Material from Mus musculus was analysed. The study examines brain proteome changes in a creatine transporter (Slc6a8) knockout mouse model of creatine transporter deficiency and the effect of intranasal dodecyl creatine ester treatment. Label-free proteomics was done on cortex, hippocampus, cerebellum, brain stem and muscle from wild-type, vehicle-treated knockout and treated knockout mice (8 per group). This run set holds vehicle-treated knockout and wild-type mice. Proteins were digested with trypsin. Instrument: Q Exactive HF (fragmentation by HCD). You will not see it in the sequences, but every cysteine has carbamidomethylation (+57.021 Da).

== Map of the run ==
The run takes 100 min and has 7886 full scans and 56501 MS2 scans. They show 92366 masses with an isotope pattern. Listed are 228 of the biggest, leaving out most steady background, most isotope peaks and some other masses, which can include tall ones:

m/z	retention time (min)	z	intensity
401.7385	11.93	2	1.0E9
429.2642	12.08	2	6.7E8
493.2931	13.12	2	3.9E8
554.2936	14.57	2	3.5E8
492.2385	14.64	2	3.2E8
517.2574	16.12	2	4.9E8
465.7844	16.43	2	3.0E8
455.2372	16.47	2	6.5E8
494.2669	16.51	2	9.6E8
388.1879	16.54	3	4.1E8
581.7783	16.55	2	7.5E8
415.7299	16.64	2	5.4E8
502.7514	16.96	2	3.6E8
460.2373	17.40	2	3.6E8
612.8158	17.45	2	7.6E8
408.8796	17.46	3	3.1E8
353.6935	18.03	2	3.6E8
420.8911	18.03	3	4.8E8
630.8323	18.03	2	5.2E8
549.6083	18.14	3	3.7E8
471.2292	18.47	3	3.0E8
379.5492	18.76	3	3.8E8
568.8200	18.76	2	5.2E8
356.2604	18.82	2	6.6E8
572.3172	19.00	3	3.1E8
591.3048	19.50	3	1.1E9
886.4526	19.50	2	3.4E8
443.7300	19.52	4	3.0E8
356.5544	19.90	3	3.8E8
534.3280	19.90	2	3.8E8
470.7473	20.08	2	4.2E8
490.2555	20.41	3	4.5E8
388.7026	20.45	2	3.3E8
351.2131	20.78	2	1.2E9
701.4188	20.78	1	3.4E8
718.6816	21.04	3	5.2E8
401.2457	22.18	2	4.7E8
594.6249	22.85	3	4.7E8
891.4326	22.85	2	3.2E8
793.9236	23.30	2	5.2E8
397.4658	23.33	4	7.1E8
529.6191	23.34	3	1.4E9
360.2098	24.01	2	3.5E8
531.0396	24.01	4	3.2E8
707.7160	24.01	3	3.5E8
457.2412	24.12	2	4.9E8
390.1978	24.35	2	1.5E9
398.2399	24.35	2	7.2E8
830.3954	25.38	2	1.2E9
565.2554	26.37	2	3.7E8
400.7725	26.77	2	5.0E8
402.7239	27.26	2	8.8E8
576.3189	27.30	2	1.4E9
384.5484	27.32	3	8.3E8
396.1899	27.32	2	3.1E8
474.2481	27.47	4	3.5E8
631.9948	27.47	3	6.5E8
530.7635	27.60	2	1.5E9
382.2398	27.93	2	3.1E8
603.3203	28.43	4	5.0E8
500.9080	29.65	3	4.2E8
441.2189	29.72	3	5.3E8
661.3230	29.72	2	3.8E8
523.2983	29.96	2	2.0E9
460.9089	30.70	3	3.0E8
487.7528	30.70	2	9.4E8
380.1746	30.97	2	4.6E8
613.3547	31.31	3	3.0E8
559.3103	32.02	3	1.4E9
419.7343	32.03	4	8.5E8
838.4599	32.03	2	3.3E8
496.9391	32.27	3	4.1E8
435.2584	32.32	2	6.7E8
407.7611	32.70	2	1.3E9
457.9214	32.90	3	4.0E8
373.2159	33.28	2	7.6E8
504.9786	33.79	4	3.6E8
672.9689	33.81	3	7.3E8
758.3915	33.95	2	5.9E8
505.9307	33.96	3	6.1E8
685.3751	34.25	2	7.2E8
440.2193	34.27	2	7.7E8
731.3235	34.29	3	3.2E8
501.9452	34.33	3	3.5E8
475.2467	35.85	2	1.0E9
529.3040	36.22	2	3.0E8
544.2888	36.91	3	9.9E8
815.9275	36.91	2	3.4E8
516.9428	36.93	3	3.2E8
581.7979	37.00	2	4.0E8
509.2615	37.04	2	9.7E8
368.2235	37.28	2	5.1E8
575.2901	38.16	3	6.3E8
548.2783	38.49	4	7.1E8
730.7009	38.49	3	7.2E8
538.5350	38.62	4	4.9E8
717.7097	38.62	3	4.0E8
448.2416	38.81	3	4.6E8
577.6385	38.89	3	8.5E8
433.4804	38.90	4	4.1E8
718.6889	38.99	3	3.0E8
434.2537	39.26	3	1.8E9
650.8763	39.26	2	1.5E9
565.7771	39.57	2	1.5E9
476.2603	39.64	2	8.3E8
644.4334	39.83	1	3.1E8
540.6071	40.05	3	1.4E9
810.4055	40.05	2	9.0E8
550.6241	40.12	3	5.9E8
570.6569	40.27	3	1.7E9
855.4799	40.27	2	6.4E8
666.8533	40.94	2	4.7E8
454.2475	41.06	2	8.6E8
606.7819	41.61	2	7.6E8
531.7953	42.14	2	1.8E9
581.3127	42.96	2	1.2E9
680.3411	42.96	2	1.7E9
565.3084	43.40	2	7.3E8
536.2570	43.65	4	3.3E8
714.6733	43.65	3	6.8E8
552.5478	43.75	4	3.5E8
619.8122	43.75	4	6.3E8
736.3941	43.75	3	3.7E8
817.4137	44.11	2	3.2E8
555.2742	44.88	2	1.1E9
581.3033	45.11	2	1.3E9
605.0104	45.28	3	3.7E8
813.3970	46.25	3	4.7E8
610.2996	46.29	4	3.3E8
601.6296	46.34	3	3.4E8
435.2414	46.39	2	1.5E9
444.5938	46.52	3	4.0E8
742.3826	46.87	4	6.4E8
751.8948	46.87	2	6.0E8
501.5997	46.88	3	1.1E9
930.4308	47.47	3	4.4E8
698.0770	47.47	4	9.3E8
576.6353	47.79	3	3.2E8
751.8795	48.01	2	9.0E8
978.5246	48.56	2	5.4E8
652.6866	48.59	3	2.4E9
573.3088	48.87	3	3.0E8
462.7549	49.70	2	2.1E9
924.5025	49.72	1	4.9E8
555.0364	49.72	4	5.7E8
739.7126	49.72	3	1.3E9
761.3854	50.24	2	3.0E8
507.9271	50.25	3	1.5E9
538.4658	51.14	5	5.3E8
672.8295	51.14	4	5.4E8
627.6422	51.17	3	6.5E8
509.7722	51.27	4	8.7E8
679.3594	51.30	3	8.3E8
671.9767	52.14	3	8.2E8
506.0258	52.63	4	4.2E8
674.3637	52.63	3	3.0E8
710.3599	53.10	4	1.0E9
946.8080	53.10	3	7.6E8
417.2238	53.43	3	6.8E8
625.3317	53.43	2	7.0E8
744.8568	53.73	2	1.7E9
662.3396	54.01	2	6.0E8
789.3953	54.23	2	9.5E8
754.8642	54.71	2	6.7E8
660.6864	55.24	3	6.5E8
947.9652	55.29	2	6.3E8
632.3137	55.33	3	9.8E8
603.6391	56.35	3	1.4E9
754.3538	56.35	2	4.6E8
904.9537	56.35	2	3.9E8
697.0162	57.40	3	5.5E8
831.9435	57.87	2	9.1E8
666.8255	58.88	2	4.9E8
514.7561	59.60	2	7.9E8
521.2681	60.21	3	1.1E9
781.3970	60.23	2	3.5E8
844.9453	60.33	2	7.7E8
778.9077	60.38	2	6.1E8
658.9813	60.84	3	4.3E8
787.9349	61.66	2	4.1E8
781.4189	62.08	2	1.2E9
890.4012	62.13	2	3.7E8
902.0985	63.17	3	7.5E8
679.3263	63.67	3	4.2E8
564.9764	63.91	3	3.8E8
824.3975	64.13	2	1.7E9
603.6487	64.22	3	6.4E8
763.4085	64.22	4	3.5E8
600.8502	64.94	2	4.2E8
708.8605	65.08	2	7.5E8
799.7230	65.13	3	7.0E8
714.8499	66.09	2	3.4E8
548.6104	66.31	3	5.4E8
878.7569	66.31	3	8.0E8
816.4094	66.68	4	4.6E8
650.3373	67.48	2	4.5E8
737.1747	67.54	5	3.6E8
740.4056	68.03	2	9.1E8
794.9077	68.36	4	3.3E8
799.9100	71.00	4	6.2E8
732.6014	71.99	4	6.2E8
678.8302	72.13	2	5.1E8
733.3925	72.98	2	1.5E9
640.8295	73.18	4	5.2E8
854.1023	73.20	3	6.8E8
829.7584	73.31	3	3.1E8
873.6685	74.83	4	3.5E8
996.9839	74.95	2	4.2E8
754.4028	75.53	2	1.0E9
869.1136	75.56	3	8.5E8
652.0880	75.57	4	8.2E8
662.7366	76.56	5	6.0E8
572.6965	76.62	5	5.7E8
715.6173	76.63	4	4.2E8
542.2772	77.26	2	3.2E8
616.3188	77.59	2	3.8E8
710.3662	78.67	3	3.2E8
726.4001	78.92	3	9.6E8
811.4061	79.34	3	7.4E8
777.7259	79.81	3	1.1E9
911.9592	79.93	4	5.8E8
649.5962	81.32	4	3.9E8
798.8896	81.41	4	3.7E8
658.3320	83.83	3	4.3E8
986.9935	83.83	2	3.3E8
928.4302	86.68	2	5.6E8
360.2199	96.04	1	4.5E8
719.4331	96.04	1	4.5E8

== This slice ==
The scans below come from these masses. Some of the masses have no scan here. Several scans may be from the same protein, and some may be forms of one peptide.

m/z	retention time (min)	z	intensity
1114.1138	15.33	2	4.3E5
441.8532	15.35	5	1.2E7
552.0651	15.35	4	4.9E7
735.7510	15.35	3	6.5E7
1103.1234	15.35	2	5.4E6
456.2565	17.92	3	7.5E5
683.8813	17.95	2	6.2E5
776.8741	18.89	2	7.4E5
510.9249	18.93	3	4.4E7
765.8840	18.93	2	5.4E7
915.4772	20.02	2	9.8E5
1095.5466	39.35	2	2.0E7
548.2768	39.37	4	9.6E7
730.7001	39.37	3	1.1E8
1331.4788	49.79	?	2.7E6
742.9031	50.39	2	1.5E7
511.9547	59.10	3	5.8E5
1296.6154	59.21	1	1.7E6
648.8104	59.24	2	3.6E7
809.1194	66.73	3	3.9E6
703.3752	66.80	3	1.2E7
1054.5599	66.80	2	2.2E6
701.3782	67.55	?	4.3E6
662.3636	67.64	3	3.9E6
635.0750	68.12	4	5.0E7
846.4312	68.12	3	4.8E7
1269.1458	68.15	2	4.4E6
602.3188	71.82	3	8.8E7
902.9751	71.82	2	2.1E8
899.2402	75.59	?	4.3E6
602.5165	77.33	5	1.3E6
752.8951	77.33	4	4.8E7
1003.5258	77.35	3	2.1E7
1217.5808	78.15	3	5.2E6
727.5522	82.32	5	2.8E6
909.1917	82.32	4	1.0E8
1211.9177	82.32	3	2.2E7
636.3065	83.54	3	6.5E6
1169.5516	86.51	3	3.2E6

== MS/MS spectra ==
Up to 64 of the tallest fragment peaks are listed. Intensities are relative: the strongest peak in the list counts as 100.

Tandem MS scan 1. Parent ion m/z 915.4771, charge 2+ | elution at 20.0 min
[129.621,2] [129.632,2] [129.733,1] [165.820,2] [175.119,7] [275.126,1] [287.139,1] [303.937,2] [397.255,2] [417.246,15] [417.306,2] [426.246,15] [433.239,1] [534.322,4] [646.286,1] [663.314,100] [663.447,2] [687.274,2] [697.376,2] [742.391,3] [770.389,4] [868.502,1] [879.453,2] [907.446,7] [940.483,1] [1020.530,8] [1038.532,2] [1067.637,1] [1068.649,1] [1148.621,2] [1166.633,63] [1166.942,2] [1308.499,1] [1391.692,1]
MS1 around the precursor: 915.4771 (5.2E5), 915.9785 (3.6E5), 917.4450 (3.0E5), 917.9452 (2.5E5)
Peptide matches: unassigned

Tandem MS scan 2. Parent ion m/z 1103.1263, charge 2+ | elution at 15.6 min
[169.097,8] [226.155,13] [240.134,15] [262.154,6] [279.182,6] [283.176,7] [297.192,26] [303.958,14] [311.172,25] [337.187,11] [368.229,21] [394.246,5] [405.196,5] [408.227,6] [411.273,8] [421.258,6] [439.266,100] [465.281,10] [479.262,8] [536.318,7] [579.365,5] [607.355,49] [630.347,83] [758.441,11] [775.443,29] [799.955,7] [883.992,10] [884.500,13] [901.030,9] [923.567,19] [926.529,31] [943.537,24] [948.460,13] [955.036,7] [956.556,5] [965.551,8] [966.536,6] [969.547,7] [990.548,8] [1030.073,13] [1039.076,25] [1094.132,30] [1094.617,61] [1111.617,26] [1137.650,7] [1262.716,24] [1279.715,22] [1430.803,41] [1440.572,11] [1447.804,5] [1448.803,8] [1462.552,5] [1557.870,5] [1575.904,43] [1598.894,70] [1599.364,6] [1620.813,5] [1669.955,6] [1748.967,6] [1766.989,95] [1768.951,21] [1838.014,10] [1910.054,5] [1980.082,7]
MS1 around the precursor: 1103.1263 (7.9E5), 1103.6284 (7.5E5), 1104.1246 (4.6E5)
Peptide matches:
#1 KPAAAPAPAPAPAPAPAKPKEEK (very strong)
Fragment ions: 169.097 (internal-PA), 226.155 (b2), 240.134 (internal-PAA), 279.182 (b3-H2O), 297.192 (b3), 311.172 (internal-PAAA), 337.187 (internal-APAP), 368.229 (b4), 394.246 (internal-PAKP), 405.196 (y3), 408.227 (internal-PAAAP), 411.273 (a5), 421.258 (b5-H2O), 439.266 (b5), 465.281 (internal-PAPAK), 479.262 (internal-PAAAPA), 536.318 (b6), 579.365 (a7), 607.355 (b7), 630.347 (y5), 758.441 (y6), 775.443 (b9), 799.955 (y16 2+), 883.992 (y18 2+), 884.500 (y18 2+ isotope), 901.030 (b20 2+), 926.529 (y8), 943.537 (b11), 955.036 (y20 2+), 956.556 (b21-H2O 2+), 965.551 (b21 2+), 990.548 (y21 2+), 1030.073 (b22 2+), 1039.076 (y22 2+), 1094.132 (parent-H2O 2+), 1094.617 (y10), 1111.617 (b13), 1262.716 (y12), 1279.715 (b15), 1430.803 (y14), 1447.804 (b17), 1448.803 (b17 isotope), 1557.870 (b18-H2O), 1575.904 (b18), 1598.894 (y16), 1748.967 (y18-H2O), 1766.989 (y18), 1838.014 (y19), 1980.082 (y21)

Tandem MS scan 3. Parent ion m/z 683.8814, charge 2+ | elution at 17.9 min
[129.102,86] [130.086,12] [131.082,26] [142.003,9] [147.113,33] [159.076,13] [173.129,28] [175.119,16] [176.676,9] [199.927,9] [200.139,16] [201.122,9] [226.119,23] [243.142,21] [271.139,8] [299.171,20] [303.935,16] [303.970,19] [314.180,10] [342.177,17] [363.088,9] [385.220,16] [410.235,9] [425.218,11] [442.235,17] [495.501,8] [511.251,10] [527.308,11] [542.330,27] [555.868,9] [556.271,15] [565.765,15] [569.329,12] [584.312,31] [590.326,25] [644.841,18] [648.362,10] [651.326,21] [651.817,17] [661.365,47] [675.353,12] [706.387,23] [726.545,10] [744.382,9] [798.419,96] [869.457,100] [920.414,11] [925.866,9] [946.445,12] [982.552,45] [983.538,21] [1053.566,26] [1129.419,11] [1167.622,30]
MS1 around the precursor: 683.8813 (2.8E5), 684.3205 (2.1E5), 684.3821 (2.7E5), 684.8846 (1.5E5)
Peptide matches:
#1 AKNALAHALQSSR (very strong)
Fragment ions: 175.119 (y1), 200.139 (b2), 299.171 (internal-NAL), 314.180 (b3), 385.220 (b4), 569.329 (b6), 584.312 (y11 2+), 590.326 (y5), 648.362 (y12 2+), 661.365 (y6), 706.387 (b7), 798.419 (y7), 869.457 (y8), 982.552 (y9), 1053.566 (y10), 1167.622 (y11)

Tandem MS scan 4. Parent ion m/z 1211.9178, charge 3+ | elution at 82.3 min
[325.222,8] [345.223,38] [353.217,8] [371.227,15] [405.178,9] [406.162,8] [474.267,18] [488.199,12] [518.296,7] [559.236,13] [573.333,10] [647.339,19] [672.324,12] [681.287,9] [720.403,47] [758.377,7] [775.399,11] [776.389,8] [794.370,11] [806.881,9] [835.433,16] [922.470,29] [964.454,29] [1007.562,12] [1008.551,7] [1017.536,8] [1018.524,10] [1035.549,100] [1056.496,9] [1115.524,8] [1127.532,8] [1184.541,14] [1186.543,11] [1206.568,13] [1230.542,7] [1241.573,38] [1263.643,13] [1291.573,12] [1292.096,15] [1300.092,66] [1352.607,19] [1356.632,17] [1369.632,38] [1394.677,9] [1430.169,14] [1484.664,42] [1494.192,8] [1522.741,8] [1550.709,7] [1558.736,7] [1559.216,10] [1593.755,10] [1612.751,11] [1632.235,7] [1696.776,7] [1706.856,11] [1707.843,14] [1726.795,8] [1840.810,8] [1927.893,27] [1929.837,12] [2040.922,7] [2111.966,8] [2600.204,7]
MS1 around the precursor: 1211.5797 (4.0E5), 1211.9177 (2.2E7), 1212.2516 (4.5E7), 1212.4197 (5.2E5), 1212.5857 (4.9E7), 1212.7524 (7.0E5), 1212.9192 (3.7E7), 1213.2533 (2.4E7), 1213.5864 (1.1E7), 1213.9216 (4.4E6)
Peptide matches:
#1 KIEFEQFLPMMQAISNNKDQGGYEDFVEGLR (very strong)
Fragment ions: 345.223 (y3), 353.217 (b3-H2O), 371.227 (b3), 405.178 (internal-FEQ), 406.162 (internal-EFE), 474.267 (y4), 488.199 (internal-PMMQ), 518.296 (b4), 559.236 (internal-PMMQA), 573.333 (y5), 647.339 (b5), 720.403 (y6), 758.377 (b6-NH3), 775.399 (b6), 806.881 (y14 2+), 835.433 (y7), 922.470 (b7), 964.454 (y17 2+), 1017.536 (b8-H2O), 1018.524 (b8-NH3), 1035.549 (b8), 1056.496 (y19 2+), 1127.532 (y9), 1184.541 (y10), 1241.573 (y11), 1263.643 (b10), 1291.573 (y23-NH3 2+), 1300.092 (y23 2+), 1352.607 (y12-NH3), 1356.632 (y24 2+), 1369.632 (y12), 1394.677 (b11), 1430.169 (y25 2+), 1484.664 (y13), 1494.192 (y26 2+), 1522.741 (b12), 1558.736 (y27 2+), 1593.755 (b13), 1612.751 (y14), 1632.235 (y28 2+), 1696.776 (y29 2+), 1706.856 (b14), 1726.795 (y15), 1840.810 (y16), 1927.893 (y17), 2040.922 (y18), 2111.966 (y19)

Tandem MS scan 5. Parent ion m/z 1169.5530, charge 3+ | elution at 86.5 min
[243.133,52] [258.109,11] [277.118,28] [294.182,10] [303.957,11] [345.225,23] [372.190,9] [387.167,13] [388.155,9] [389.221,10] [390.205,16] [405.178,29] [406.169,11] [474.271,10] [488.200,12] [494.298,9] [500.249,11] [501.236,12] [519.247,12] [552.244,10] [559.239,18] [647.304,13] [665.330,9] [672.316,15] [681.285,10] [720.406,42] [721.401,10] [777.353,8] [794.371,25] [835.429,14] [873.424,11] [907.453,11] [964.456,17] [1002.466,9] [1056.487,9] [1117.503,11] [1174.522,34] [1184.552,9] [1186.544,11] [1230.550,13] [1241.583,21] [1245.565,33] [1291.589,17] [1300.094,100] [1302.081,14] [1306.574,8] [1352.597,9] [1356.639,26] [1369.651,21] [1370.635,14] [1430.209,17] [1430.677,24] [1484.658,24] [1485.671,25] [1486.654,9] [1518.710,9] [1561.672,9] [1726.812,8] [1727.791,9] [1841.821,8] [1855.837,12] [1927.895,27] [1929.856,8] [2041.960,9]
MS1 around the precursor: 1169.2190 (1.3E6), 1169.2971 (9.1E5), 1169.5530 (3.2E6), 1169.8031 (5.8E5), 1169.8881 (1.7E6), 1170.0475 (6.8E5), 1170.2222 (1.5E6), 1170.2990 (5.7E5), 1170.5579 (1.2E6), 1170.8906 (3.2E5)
Peptide matches:
#1 IEFEQFLPMMQAISNNKDQGGYEDFVEGLR at M+1 (strong)
Fragment ions: 243.133 (b2), 258.109 (internal-EQ), 277.118 (internal-EF), 345.225 (y3), 372.190 (b3-H2O), 387.167 (internal-FEQ-H2O), 389.221 (internal-QFL), 390.205 (b3), 405.178 (internal-FEQ), 406.169 (internal-QGGY), 474.271 (y4), 488.200 (internal-PMMQ), 501.236 (b4-H2O), 519.247 (b4), 552.244 (internal-FEQF), 559.239 (internal-PMMQA), 647.304 (b5), 672.316 (internal-PMMQAI), 720.406 (y6), 777.353 (b6-NH3), 794.371 (b6), 835.429 (y7), 907.453 (b7), 964.456 (y8), 1056.487 (y19 2+), 1184.552 (y10), 1241.583 (y11), 1291.589 (y23-NH3 2+), 1300.094 (y23 2+), 1352.597 (y12-NH3), 1356.639 (y24 2+), 1369.651 (y12), 1484.658 (y13), 1485.671 (y26-NH3 2+), 1726.812 (y15), 1927.895 (y17)

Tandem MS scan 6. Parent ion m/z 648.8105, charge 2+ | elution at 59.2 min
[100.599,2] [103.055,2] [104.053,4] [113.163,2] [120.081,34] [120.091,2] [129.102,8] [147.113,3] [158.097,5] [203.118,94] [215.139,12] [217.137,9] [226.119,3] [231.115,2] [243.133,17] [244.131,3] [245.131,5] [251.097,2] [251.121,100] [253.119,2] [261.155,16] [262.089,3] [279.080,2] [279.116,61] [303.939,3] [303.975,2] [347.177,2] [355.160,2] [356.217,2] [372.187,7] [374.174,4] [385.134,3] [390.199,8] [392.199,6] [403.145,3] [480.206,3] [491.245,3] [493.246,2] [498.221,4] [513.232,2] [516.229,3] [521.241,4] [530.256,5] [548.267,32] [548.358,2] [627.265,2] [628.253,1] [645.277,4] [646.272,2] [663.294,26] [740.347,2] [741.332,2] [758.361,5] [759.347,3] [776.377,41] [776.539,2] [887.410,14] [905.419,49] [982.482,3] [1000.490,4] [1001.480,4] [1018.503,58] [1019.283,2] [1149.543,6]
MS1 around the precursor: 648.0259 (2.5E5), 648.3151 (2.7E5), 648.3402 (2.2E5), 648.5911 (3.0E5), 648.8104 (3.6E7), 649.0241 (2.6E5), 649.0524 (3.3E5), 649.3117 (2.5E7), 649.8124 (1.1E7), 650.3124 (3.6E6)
Peptide matches:
#1 FMIELDGTENK (very strong)
Fragment ions: 104.053 (imm. M), 120.081 (imm. F), 129.102 (y1-H2O), 147.113 (y1), 215.139 (internal-IE-CO), 217.137 (internal-MI-CO), 243.133 (internal-IE), 244.131 (y2-NH3), 245.131 (internal-MI), 251.121 (a2), 261.155 (y2), 279.116 (b2), 356.217 (internal-IEL), 372.187 (y3-H2O), 374.174 (internal-MIE), 390.199 (y3), 392.199 (b3), 403.145 (internal-DGTE), 491.245 (y4), 493.246 (a4), 521.241 (b4), 530.256 (y5-H2O), 548.267 (y5), 645.277 (y6-H2O), 646.272 (y6-NH3), 663.294 (y6), 758.361 (y7-H2O), 759.347 (y7-NH3), 776.377 (y7), 887.410 (y8-H2O), 905.419 (y8), 1000.490 (y9-H2O), 1001.480 (y9-NH3), 1018.503 (y9), 1149.543 (y10)

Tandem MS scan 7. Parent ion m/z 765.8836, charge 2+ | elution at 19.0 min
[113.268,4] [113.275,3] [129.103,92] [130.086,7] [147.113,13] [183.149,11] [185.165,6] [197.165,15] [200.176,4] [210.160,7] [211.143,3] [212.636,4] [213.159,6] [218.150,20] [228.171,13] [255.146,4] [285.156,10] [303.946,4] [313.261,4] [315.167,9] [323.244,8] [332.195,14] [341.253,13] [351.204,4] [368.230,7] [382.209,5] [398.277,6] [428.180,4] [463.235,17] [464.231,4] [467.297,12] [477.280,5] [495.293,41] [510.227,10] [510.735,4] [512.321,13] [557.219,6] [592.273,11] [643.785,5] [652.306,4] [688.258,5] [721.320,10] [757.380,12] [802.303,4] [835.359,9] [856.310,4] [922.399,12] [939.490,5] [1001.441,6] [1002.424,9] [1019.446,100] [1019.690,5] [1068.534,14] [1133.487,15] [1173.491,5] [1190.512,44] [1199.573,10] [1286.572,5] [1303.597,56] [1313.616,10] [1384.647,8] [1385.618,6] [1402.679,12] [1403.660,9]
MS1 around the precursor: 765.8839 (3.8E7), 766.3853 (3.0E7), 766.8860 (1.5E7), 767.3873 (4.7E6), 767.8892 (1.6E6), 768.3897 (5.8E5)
Peptide matches:
#1 KVLGNPSNEEMNAK (very strong)
Fragment ions: 129.103 (y1-H2O), 130.086 (y1-NH3), 147.113 (y1), 185.165 (internal-VL-CO), 200.176 (a2), 210.160 (b2-H2O), 211.143 (b2-NH3), 213.159 (internal-VL), 218.150 (y2), 228.171 (b2), 285.156 (internal-LGN), 313.261 (a3), 315.167 (y3-NH3), 323.244 (b3-H2O), 332.195 (y3), 341.253 (b3), 382.209 (internal-LGNP), 398.277 (b4), 428.180 (internal-PSNE), 463.235 (y4), 495.293 (b5-NH3), 510.227 (y9 2+), 512.321 (b5), 557.219 (internal-PSNEE), 592.273 (y5), 643.785 (y12-NH3 2+), 652.306 (y12 2+), 688.258 (internal-PSNEEM), 721.320 (y6), 835.359 (y7), 922.399 (y8), 939.490 (b9), 1001.441 (y9-H2O), 1002.424 (y9-NH3), 1019.446 (y9), 1068.534 (b10), 1133.487 (y10), 1173.491 (y11-NH3), 1190.512 (y11), 1199.573 (b11), 1286.572 (y12-NH3), 1303.597 (y12), 1313.616 (b12), 1384.647 (b13), 1402.679 (y13)

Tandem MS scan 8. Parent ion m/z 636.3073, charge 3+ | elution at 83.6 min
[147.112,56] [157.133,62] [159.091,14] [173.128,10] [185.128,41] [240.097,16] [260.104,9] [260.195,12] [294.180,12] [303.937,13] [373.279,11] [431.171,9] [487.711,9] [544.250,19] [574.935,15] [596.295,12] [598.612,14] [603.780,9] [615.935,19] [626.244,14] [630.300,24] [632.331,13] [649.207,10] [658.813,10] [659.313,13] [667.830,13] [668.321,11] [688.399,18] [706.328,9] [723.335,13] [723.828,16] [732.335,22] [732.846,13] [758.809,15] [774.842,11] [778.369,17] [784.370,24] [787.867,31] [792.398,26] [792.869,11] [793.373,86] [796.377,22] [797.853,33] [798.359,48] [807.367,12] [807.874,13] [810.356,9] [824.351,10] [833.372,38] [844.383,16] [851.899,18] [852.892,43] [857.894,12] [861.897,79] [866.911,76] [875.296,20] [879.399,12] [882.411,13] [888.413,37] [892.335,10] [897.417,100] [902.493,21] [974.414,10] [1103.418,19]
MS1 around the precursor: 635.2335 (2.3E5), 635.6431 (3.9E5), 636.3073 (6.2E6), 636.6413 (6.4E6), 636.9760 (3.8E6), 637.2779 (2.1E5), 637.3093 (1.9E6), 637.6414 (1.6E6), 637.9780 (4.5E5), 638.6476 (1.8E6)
Peptide matches:
#1 LAMQEFMILPVGASSFK, carrying a calcium ion in place of two protons (+37.947 Da) at an undetermined site (very weak)
Fragment ions: 147.112 (y1), 157.133 (a2), 185.128 (b2), 294.180 (y2), 574.935 (y15 3+), 596.295 (y6), 598.612 (y16 3+), 630.300 (parent-H2O 3+), 723.335 (y13-H2O 2+), 723.828 (y13-NH3 2+), 787.867 (y14-NH3 2+), 796.377 (y14 2+), 852.892 (y15-H2O 2+), 861.897 (y15 2+), 888.413 (y16-H2O 2+), 897.417 (y16 2+)

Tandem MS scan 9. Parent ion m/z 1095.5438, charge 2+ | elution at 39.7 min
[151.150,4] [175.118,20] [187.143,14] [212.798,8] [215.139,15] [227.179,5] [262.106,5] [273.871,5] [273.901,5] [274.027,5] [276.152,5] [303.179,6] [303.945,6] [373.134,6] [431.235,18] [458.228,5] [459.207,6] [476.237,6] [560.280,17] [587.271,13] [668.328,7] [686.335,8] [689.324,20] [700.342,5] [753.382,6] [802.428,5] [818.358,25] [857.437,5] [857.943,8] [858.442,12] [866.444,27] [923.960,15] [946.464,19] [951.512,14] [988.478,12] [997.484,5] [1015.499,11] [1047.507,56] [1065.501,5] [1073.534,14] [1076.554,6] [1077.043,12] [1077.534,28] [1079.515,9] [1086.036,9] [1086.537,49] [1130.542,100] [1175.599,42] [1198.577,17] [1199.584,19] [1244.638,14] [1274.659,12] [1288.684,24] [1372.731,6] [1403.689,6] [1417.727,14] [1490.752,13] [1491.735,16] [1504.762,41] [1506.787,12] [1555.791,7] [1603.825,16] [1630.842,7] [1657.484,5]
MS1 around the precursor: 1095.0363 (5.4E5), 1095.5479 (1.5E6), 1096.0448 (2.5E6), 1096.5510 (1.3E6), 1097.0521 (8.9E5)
Peptide matches:
#1 TLEDQVSELKTKEEEQQR (strong)
Fragment ions: 175.118 (y1), 187.143 (a2), 215.139 (b2), 303.179 (y2), 373.134 (internal-EDQ), 431.235 (y3), 459.207 (b4), 560.280 (y4), 587.271 (b5), 668.328 (b6-H2O), 686.335 (b6), 689.324 (y5), 802.428 (y13 2+), 818.358 (y6), 857.437 (y14-H2O 2+), 857.943 (y14-NH3 2+), 858.442 (y14-NH3 2+ isotope), 866.444 (y14 2+), 923.960 (y15 2+), 946.464 (y7), 988.478 (y16 2+), 997.484 (b9-H2O), 1015.499 (b9), 1047.507 (y8), 1086.537 (parent-H2O 2+), 1175.599 (y9), 1244.638 (b11), 1288.684 (y10), 1372.731 (b12), 1417.727 (y11), 1504.762 (y12), 1603.825 (y13)

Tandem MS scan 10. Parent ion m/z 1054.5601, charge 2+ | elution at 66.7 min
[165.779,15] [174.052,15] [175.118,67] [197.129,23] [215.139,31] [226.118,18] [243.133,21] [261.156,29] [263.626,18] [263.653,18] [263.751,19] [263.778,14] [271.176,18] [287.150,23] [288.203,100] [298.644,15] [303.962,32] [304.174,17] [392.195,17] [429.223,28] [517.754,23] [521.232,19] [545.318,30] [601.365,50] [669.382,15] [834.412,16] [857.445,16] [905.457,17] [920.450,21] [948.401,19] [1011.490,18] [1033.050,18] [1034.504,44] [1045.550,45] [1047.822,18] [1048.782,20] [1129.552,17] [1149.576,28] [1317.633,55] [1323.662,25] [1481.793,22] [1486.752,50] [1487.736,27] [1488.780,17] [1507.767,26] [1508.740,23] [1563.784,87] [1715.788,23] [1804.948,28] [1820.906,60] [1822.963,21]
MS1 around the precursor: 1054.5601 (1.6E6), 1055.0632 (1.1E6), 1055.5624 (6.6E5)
Peptide matches:
#1 FRAAVPSGASTGIYEALELR (strong)
Fragment ions: 175.118 (y1), 197.129 (internal-VP), 215.139 (internal-LE-CO), 243.133 (internal-LE), 271.176 (y2-NH3), 287.150 (b2-NH3), 288.203 (y2), 304.174 (b2), 429.223 (b4-NH3), 545.318 (b5), 601.365 (y5), 1045.550 (b11), 1507.767 (b15), 1563.784 (y15), 1804.948 (y18), 1820.906 (b18)

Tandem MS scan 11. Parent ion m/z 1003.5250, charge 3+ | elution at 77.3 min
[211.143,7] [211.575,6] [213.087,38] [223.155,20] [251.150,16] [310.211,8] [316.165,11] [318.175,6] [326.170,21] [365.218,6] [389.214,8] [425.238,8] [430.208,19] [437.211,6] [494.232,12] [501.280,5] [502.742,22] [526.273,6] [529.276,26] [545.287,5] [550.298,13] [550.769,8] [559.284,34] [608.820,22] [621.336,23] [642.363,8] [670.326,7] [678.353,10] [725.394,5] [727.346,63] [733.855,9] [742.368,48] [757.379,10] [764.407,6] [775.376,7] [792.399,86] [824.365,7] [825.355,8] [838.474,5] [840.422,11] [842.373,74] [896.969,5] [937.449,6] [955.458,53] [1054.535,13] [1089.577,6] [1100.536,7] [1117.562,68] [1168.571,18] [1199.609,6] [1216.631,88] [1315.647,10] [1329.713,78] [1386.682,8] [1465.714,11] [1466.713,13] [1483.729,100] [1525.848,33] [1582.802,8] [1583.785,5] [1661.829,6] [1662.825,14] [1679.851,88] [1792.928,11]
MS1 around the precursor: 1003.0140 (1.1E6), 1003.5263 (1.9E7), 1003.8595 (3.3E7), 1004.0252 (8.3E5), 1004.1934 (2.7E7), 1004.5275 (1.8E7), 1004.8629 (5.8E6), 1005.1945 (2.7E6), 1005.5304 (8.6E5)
Peptide matches:
#1 HIADLAGNPDLVLPVPAFNVIN[Deamidated]GGSHAGNK (very strong)
Fragment ions: 211.143 (internal-LP), 213.087 (internal-PD), 223.155 (a2), 251.150 (b2), 310.211 (internal-VLP), 316.165 (internal-PAF), 318.175 (y3), 326.170 (internal-PDL), 365.218 (internal-PVPA), 389.214 (y4), 425.238 (internal-PDLV), 430.208 (internal-PAFN), 437.211 (b4), 494.232 (b10-NH3 2+), 502.742 (b10 2+), 526.273 (y5), 529.276 (internal-PAFNV), 550.298 (b5), 550.769 (b11-NH3 2+), 559.284 (b11 2+), 608.820 (b12 2+), 621.336 (b6), 642.363 (internal-PAFNVI), 670.326 (y7), 678.353 (b7), 727.346 (y8), 733.855 (y15-NH3 2+), 742.368 (y15 2+), 764.407 (a8), 775.376 (b8-NH3), 792.399 (b8), 824.365 (y9-H2O), 825.355 (y9-NH3), 840.422 (y17 2+), 842.373 (y9), 896.969 (y18 2+), 937.449 (y10-H2O), 955.458 (y10), 1054.535 (y11), 1100.536 (b11-NH3), 1117.562 (b11), 1168.571 (y12), 1199.609 (b12-NH3), 1216.631 (b12), 1315.647 (y13), 1329.713 (b13), 1386.682 (y14), 1465.714 (y15-H2O), 1466.713 (y15-NH3), 1483.729 (y15), 1525.848 (b15), 1582.802 (y16), 1661.829 (y17-H2O), 1662.825 (y17-NH3), 1679.851 (y17), 1792.928 (y18)

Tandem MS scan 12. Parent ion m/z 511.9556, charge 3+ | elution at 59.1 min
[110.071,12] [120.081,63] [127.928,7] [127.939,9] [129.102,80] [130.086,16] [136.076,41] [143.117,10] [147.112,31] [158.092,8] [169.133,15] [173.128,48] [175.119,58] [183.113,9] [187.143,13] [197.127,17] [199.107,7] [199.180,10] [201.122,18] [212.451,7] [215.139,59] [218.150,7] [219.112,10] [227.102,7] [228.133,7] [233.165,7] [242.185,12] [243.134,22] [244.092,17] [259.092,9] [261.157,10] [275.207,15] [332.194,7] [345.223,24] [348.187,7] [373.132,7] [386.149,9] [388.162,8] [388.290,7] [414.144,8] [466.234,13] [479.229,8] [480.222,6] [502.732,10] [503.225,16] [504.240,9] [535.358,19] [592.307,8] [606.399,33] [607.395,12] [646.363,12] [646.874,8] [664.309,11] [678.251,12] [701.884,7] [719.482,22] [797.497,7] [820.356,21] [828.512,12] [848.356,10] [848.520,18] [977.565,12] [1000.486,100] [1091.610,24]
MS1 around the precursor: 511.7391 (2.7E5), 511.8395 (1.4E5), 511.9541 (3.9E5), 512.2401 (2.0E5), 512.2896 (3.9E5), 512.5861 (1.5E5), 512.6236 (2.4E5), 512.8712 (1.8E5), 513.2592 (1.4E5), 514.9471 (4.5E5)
Peptide matches:
#1 IESLNEEIAFLKK (very strong)
Fragment ions: 120.081 (imm. F), 129.102 (y1-H2O), 130.086 (y1-NH3), 147.112 (y1), 215.139 (a2), 243.134 (b2), 275.207 (y2), 332.194 (internal-IAF), 373.132 (internal-NEE), 388.290 (y3), 535.358 (y4), 606.399 (y5), 646.363 (y11 2+), 701.884 (y12-H2O 2+), 719.482 (y6), 848.520 (y7), 977.565 (y8), 1091.610 (y9)

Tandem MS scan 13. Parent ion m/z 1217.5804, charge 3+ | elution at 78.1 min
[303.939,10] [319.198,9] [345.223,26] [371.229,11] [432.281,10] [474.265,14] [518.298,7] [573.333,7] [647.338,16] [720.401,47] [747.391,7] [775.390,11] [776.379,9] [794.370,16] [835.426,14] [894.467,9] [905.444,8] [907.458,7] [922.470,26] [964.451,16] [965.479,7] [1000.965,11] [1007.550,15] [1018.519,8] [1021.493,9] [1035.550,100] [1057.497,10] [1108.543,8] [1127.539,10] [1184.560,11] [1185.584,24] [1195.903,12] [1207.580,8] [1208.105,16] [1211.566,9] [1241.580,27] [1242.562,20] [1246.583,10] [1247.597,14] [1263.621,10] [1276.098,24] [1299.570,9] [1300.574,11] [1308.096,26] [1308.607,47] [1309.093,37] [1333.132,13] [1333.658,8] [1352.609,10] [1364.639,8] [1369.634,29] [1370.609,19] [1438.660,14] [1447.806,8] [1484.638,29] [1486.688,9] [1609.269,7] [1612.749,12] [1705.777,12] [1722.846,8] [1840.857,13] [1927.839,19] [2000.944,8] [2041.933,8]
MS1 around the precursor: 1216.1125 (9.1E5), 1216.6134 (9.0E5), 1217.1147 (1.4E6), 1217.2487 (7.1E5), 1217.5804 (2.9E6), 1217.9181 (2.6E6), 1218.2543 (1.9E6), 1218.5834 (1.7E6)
Peptide matches:
#1 KIEFEQFLPMM[Oxidation]QAISNNKDQGGYEDFVEGLR at M+1 (strong)
Fragment ions: 345.223 (y3), 371.229 (b3), 474.265 (y4), 518.298 (b4), 573.333 (y5), 647.338 (b5), 720.401 (y6), 775.390 (b6), 835.426 (y7), 894.467 (a7), 905.444 (b15 2+), 922.470 (b7), 964.451 (y17 2+), 1007.550 (a8), 1018.519 (b8-NH3), 1035.550 (b8), 1127.539 (y9), 1184.560 (y10), 1211.566 (parent-NH3 3+), 1241.580 (y11), 1263.621 (b10), 1276.098 (y23-CH4SO 2+), 1299.570 (y23-NH3 2+), 1308.096 (y23 2+), 1308.607 (y23 2+ isotope), 1352.609 (y12-NH3), 1364.639 (y24 2+), 1369.634 (y12), 1484.638 (y13), 1612.749 (y14), 1722.846 (b14), 1840.857 (y16)

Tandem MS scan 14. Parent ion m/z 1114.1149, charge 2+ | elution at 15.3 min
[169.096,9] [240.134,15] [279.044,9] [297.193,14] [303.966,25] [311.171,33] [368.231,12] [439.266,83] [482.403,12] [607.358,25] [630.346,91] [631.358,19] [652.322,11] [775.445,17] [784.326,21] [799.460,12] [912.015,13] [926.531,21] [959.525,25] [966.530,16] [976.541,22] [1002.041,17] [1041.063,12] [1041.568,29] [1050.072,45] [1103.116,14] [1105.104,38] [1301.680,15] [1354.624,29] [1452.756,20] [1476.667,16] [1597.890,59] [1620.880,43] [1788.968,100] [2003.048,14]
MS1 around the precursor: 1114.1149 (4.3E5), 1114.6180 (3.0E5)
Peptide matches: unidentified

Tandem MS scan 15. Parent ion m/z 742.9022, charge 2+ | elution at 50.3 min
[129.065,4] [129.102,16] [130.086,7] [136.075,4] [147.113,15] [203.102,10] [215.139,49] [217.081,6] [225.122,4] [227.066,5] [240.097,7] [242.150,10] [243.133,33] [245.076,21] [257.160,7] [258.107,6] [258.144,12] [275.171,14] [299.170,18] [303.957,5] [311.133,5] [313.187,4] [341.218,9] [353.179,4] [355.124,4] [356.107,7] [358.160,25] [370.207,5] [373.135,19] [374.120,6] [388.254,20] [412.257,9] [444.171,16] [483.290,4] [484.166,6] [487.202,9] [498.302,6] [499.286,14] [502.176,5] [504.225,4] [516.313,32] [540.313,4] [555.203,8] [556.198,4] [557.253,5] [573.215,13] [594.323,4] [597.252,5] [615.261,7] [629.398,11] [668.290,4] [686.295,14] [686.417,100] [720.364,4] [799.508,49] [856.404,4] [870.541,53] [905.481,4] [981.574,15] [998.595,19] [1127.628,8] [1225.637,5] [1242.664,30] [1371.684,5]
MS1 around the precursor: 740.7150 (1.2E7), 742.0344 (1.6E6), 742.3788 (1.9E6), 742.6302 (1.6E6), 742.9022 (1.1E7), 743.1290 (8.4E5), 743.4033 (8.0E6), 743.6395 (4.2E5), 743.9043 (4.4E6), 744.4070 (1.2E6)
Peptide matches:
#1 IEDEQAIGIQLQK (very strong)
Fragment ions: 129.102 (y1-H2O), 130.086 (y1-NH3), 147.113 (y1), 215.139 (a2), 217.081 (internal-ED-CO), 225.122 (b2-H2O), 227.066 (internal-ED-H2O), 240.097 (internal-EQ-H2O), 242.150 (internal-IQ), 243.133 (b2), 245.076 (internal-ED), 257.160 (y2-H2O), 258.107 (internal-EQ), 258.144 (y2-NH3), 275.171 (y2), 299.170 (internal-GIQ), 313.187 (internal-QAI), 355.124 (internal-DEQ-H2O), 356.107 (internal-EDE-H2O), 358.160 (b3), 370.207 (internal-QLQ), 373.135 (internal-DEQ), 374.120 (internal-EDE), 388.254 (y3), 412.257 (internal-IGIQ), 444.171 (internal-DEQA), 483.290 (internal-IQLQ), 487.202 (b4), 498.302 (y4-H2O), 499.286 (y4-NH3), 502.176 (internal-EDEQ), 516.313 (y4), 597.252 (b5-H2O), 615.261 (b5), 629.398 (y5), 668.290 (b6-H2O), 686.295 (b6), 686.417 (y6), 799.508 (y7), 856.404 (b8), 870.541 (y8), 981.574 (y9-NH3), 998.595 (y9), 1225.637 (y11-NH3), 1242.664 (y11)

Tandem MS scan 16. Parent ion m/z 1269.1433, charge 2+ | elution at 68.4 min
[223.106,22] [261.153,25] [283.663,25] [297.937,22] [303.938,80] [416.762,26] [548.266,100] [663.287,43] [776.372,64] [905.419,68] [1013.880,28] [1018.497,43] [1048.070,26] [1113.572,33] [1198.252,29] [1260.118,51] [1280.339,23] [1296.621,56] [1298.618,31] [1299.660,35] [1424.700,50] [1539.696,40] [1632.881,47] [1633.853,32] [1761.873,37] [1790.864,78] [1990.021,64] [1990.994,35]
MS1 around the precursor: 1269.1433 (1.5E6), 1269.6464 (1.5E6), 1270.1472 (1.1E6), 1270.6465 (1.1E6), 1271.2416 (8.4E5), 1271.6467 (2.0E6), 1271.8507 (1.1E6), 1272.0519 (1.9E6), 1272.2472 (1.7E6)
Relative to scan 6, this peptide measures about 1240.67 Da heavier. The peaks in common include scan 6's y2, y5, y6, y7, y8 and y9. Moved by the same mass: that scan's b3 to 1632.881 (b14 here), b4 to 1761.873 (b15 here).
Peptide matches:
#1 LSVVDQEKVDKFMIELDGTENK (strong)
Fragment ions: 261.153 (y2), 548.266 (y5), 663.287 (y6), 776.372 (y7), 905.419 (y8), 1018.497 (y9), 1113.572 (b10), 1260.118 (parent-H2O 2+), 1296.621 (y11), 1424.700 (y12), 1632.881 (b14), 1761.873 (b15), 1990.021 (b17)

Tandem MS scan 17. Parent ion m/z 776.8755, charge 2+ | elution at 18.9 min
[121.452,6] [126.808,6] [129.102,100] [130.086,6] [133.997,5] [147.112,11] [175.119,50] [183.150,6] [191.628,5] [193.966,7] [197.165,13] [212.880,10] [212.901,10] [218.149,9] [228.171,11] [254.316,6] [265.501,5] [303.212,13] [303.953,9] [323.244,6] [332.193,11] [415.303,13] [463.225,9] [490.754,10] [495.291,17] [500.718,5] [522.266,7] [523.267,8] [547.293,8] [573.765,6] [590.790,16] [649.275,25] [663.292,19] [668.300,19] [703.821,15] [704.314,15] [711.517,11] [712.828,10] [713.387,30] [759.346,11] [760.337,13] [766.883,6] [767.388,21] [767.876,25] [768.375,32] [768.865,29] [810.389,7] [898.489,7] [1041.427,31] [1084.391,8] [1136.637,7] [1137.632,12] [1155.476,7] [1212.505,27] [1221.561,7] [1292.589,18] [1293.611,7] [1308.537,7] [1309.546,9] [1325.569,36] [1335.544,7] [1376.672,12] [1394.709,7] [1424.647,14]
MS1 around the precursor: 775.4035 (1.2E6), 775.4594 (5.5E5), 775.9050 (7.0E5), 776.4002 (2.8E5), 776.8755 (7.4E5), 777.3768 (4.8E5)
Relative to scan 7, the neutral mass is about 21.98 Da heavier. The peaks in common include that scan's b2, y1, y2, y3 and y4. Moved by the same mass: scan 7's b11 to 1221.561, y9 to 1041.427, y10 to 1155.476, y11 to 1212.505, y12 to 1325.569.
Peptide matches:
#1 KVLGNPSNEEMNAK and a sodium ion in place of a proton (+21.982 Da), position not fixed by the fragments (strong)
Fragment ions: 129.102 (y1-H2O), 130.086 (y1-NH3), 147.112 (y1), 218.149 (y2), 228.171 (b2), 323.244 (b3-H2O), 332.193 (y3), 463.225 (y4), 495.291 (b5-NH3), 663.292 (y12 2+), 668.300 (b12 2+), 703.821 (b13 2+), 704.314 (y13-NH3 2+), 712.828 (y13 2+), 767.876 (parent-H2O 2+), 768.375 (parent-H2O 2+ isotope), 1041.427 (y9), 1155.476 (y10), 1212.505 (y11), 1221.561 (b11), 1308.537 (y12-NH3), 1309.546 (y12-NH3 isotope), 1325.569 (y12), 1424.647 (y13)

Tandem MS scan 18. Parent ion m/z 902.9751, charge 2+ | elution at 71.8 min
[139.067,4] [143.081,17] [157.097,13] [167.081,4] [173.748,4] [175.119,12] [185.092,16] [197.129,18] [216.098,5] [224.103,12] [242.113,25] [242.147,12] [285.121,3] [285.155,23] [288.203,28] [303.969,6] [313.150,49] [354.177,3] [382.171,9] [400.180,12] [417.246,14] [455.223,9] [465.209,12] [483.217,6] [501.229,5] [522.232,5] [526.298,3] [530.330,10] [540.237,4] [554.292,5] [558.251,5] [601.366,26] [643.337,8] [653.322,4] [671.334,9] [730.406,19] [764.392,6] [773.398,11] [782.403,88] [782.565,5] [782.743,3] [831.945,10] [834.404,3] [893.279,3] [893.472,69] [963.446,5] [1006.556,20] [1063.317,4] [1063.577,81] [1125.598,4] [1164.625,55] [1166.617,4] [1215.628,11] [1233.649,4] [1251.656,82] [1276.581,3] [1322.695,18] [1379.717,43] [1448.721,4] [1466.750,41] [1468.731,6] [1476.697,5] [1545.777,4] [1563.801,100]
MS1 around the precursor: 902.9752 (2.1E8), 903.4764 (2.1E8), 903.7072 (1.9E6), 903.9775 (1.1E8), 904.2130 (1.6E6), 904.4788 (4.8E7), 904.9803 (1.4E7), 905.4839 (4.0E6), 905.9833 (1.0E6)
Relative to scan 10, the neutral mass is about 303.17 Da lighter. Recurring here: that scan's y1, y2, y5 and y15. Moved by the same mass: scan 10's b5 to 242.147 (b3 here).
Peptide matches:
#1 AAVPSGASTGIYEALELR (very strong)
Fragment ions: 143.081 (b2), 157.097 (internal-PS-CO), 167.081 (internal-PS-H2O), 175.119 (y1), 185.092 (internal-PS), 197.129 (internal-VP), 216.098 (internal-SGA), 224.103 (internal-PSG-H2O), 242.113 (internal-PSG), 242.147 (b3), 288.203 (y2), 313.150 (internal-PSGA), 400.180 (internal-PSGAS), 417.246 (y3), 501.229 (internal-PSGAST), 526.298 (a7), 530.330 (y4), 554.292 (b7), 601.366 (y5), 730.406 (y6), 773.398 (y15-H2O 2+), 782.403 (y15 2+), 831.945 (y16 2+), 893.472 (y7), 1006.556 (y8), 1063.577 (y9), 1164.625 (y10), 1233.649 (y11-H2O), 1251.656 (y11), 1322.695 (y12), 1379.717 (y13), 1466.750 (y14), 1545.777 (y15-H2O), 1563.801 (y15)

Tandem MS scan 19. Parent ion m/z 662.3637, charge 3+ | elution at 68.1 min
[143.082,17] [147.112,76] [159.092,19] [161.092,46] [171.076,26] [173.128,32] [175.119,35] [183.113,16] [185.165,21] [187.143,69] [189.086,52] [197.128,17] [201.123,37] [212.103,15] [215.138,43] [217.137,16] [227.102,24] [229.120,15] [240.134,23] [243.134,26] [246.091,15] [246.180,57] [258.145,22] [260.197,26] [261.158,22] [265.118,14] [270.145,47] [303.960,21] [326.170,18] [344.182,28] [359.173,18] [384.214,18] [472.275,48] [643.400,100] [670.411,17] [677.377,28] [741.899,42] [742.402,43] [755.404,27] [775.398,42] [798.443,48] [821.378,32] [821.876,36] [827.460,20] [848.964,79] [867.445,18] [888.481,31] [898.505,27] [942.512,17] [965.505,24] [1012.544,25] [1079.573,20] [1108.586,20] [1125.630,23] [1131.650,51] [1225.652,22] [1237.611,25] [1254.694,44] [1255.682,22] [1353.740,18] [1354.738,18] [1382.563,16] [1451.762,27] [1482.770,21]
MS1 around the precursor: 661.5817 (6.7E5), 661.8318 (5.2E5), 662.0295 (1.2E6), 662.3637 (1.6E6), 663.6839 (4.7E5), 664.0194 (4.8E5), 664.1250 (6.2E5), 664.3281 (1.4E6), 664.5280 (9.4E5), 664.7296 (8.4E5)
Peptide matches:
#1 TSVTLEVELTRPWPEVK at M+1 (strong)
Fragment ions: 147.112 (y1), 159.092 (imm. W), 161.092 (a2), 171.076 (b2-H2O), 189.086 (b2), 246.180 (y2), 270.145 (b3-H2O), 326.170 (internal-PEV), 344.182 (internal-TLE), 472.275 (y4), 677.377 (y11 2+), 741.899 (y12 2+), 742.402 (y12 2+ isotope), 755.404 (y6), 798.443 (y13 2+), 848.964 (y14 2+), 898.505 (y15 2+), 1012.544 (y8), 1125.630 (y9), 1254.694 (y10), 1353.740 (y11), 1354.738 (y11 isotope), 1482.770 (y12)

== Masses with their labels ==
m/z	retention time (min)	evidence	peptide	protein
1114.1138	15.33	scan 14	unknown	-
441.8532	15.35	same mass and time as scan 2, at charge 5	KPAAAPAPAPAPAPAPAKPKEEK	Myl1
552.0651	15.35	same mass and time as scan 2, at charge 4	KPAAAPAPAPAPAPAPAKPKEEK	Myl1
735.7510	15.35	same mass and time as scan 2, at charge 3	KPAAAPAPAPAPAPAPAKPKEEK	Myl1
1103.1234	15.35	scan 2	KPAAAPAPAPAPAPAPAKPKEEK	Myl1
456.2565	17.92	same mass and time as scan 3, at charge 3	AKNALAHALQSSR	Myh2 (or a close relative)
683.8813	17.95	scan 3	AKNALAHALQSSR	Myh2 (or a close relative)
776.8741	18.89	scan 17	KVLGNPSNEEMNAK with a sodium ion in place of a proton (+21.982 Da) (unlocalised)	Myl1
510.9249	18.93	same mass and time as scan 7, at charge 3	KVLGNPSNEEMNAK	Myl1
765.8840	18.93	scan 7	KVLGNPSNEEMNAK	Myl1
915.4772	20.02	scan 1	unknown	-
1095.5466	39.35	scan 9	TLEDQVSELKTKEEEQQR	Myh1
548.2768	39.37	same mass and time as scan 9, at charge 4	TLEDQVSELKTKEEEQQR	Myh1
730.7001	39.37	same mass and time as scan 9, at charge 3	TLEDQVSELKTKEEEQQR	Myh1
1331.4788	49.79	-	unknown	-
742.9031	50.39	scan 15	IEDEQAIGIQLQK	Myh2
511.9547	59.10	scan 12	IESLNEEIAFLKK	Des
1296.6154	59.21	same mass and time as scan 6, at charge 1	FMIELDGTENK	Eno3
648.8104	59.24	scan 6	FMIELDGTENK	Eno3
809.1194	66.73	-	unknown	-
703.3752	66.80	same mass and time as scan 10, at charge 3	FRAAVPSGASTGIYEALELR	Eno3 (or a close relative)
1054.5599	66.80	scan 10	FRAAVPSGASTGIYEALELR	Eno3 (or a close relative)
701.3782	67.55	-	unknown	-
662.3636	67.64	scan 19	TSVTLEVELTRPWPEVK at M+1	Obscn
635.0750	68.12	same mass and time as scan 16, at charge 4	LSVVDQEKVDKFMIELDGTENK	Eno3
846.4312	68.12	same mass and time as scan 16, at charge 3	LSVVDQEKVDKFMIELDGTENK	Eno3
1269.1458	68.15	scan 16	LSVVDQEKVDKFMIELDGTENK	Eno3
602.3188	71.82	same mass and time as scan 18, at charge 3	AAVPSGASTGIYEALELR	Eno3 (or a close relative)
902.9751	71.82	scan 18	AAVPSGASTGIYEALELR	Eno3 (or a close relative)
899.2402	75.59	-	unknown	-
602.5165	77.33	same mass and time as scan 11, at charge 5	HIADLAGNPDLVLPVPAFNVIN[Deamidated]GGSHAGNK	Eno3
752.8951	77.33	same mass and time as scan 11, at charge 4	HIADLAGNPDLVLPVPAFNVIN[Deamidated]GGSHAGNK	Eno3
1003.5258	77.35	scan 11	HIADLAGNPDLVLPVPAFNVIN[Deamidated]GGSHAGNK	Eno3
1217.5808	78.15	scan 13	KIEFEQFLPMM[Oxidation]QAISNNKDQGGYEDFVEGLR at M+1	Myl1
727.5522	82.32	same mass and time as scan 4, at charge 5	KIEFEQFLPMMQAISNNKDQGGYEDFVEGLR	Myl1
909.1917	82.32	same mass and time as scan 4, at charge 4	KIEFEQFLPMMQAISNNKDQGGYEDFVEGLR	Myl1
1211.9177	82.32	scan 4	KIEFEQFLPMMQAISNNKDQGGYEDFVEGLR	Myl1
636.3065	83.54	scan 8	LAMQEFMILPVGASSFK, carrying a calcium ion in place of two protons (+37.947 Da) at an undetermined site (only a guess)	Eno3, if the peptide is right
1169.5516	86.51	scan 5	IEFEQFLPMMQAISNNKDQGGYEDFVEGLR at M+1	Myl1

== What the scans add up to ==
- Scans 2, 4, 5, 7, 13 and 17: 4 peptides of Myosin light chain 1/3, skeletal muscle isoform (Myl1, P05977). These scans cover residues 9-31 and 87-131 of its 188 residues.
- Scans 3 and 15: 2 peptides of Myosin-2 (Myh2, G3UW82). These scans cover residues 1101-1113 and 1332-1344 of its 1942 residues. 1 of the peptides could also come from a close relative.
- Scans 6, 10, 11, 16 and 18: 5 peptides of Beta-enolase (Eno3, P21550). These scans cover residues 31-50, 82-103 and 133-162 of its 434 residues. 2 of the peptides could also come from a close relative. Scan 8 may belong here too.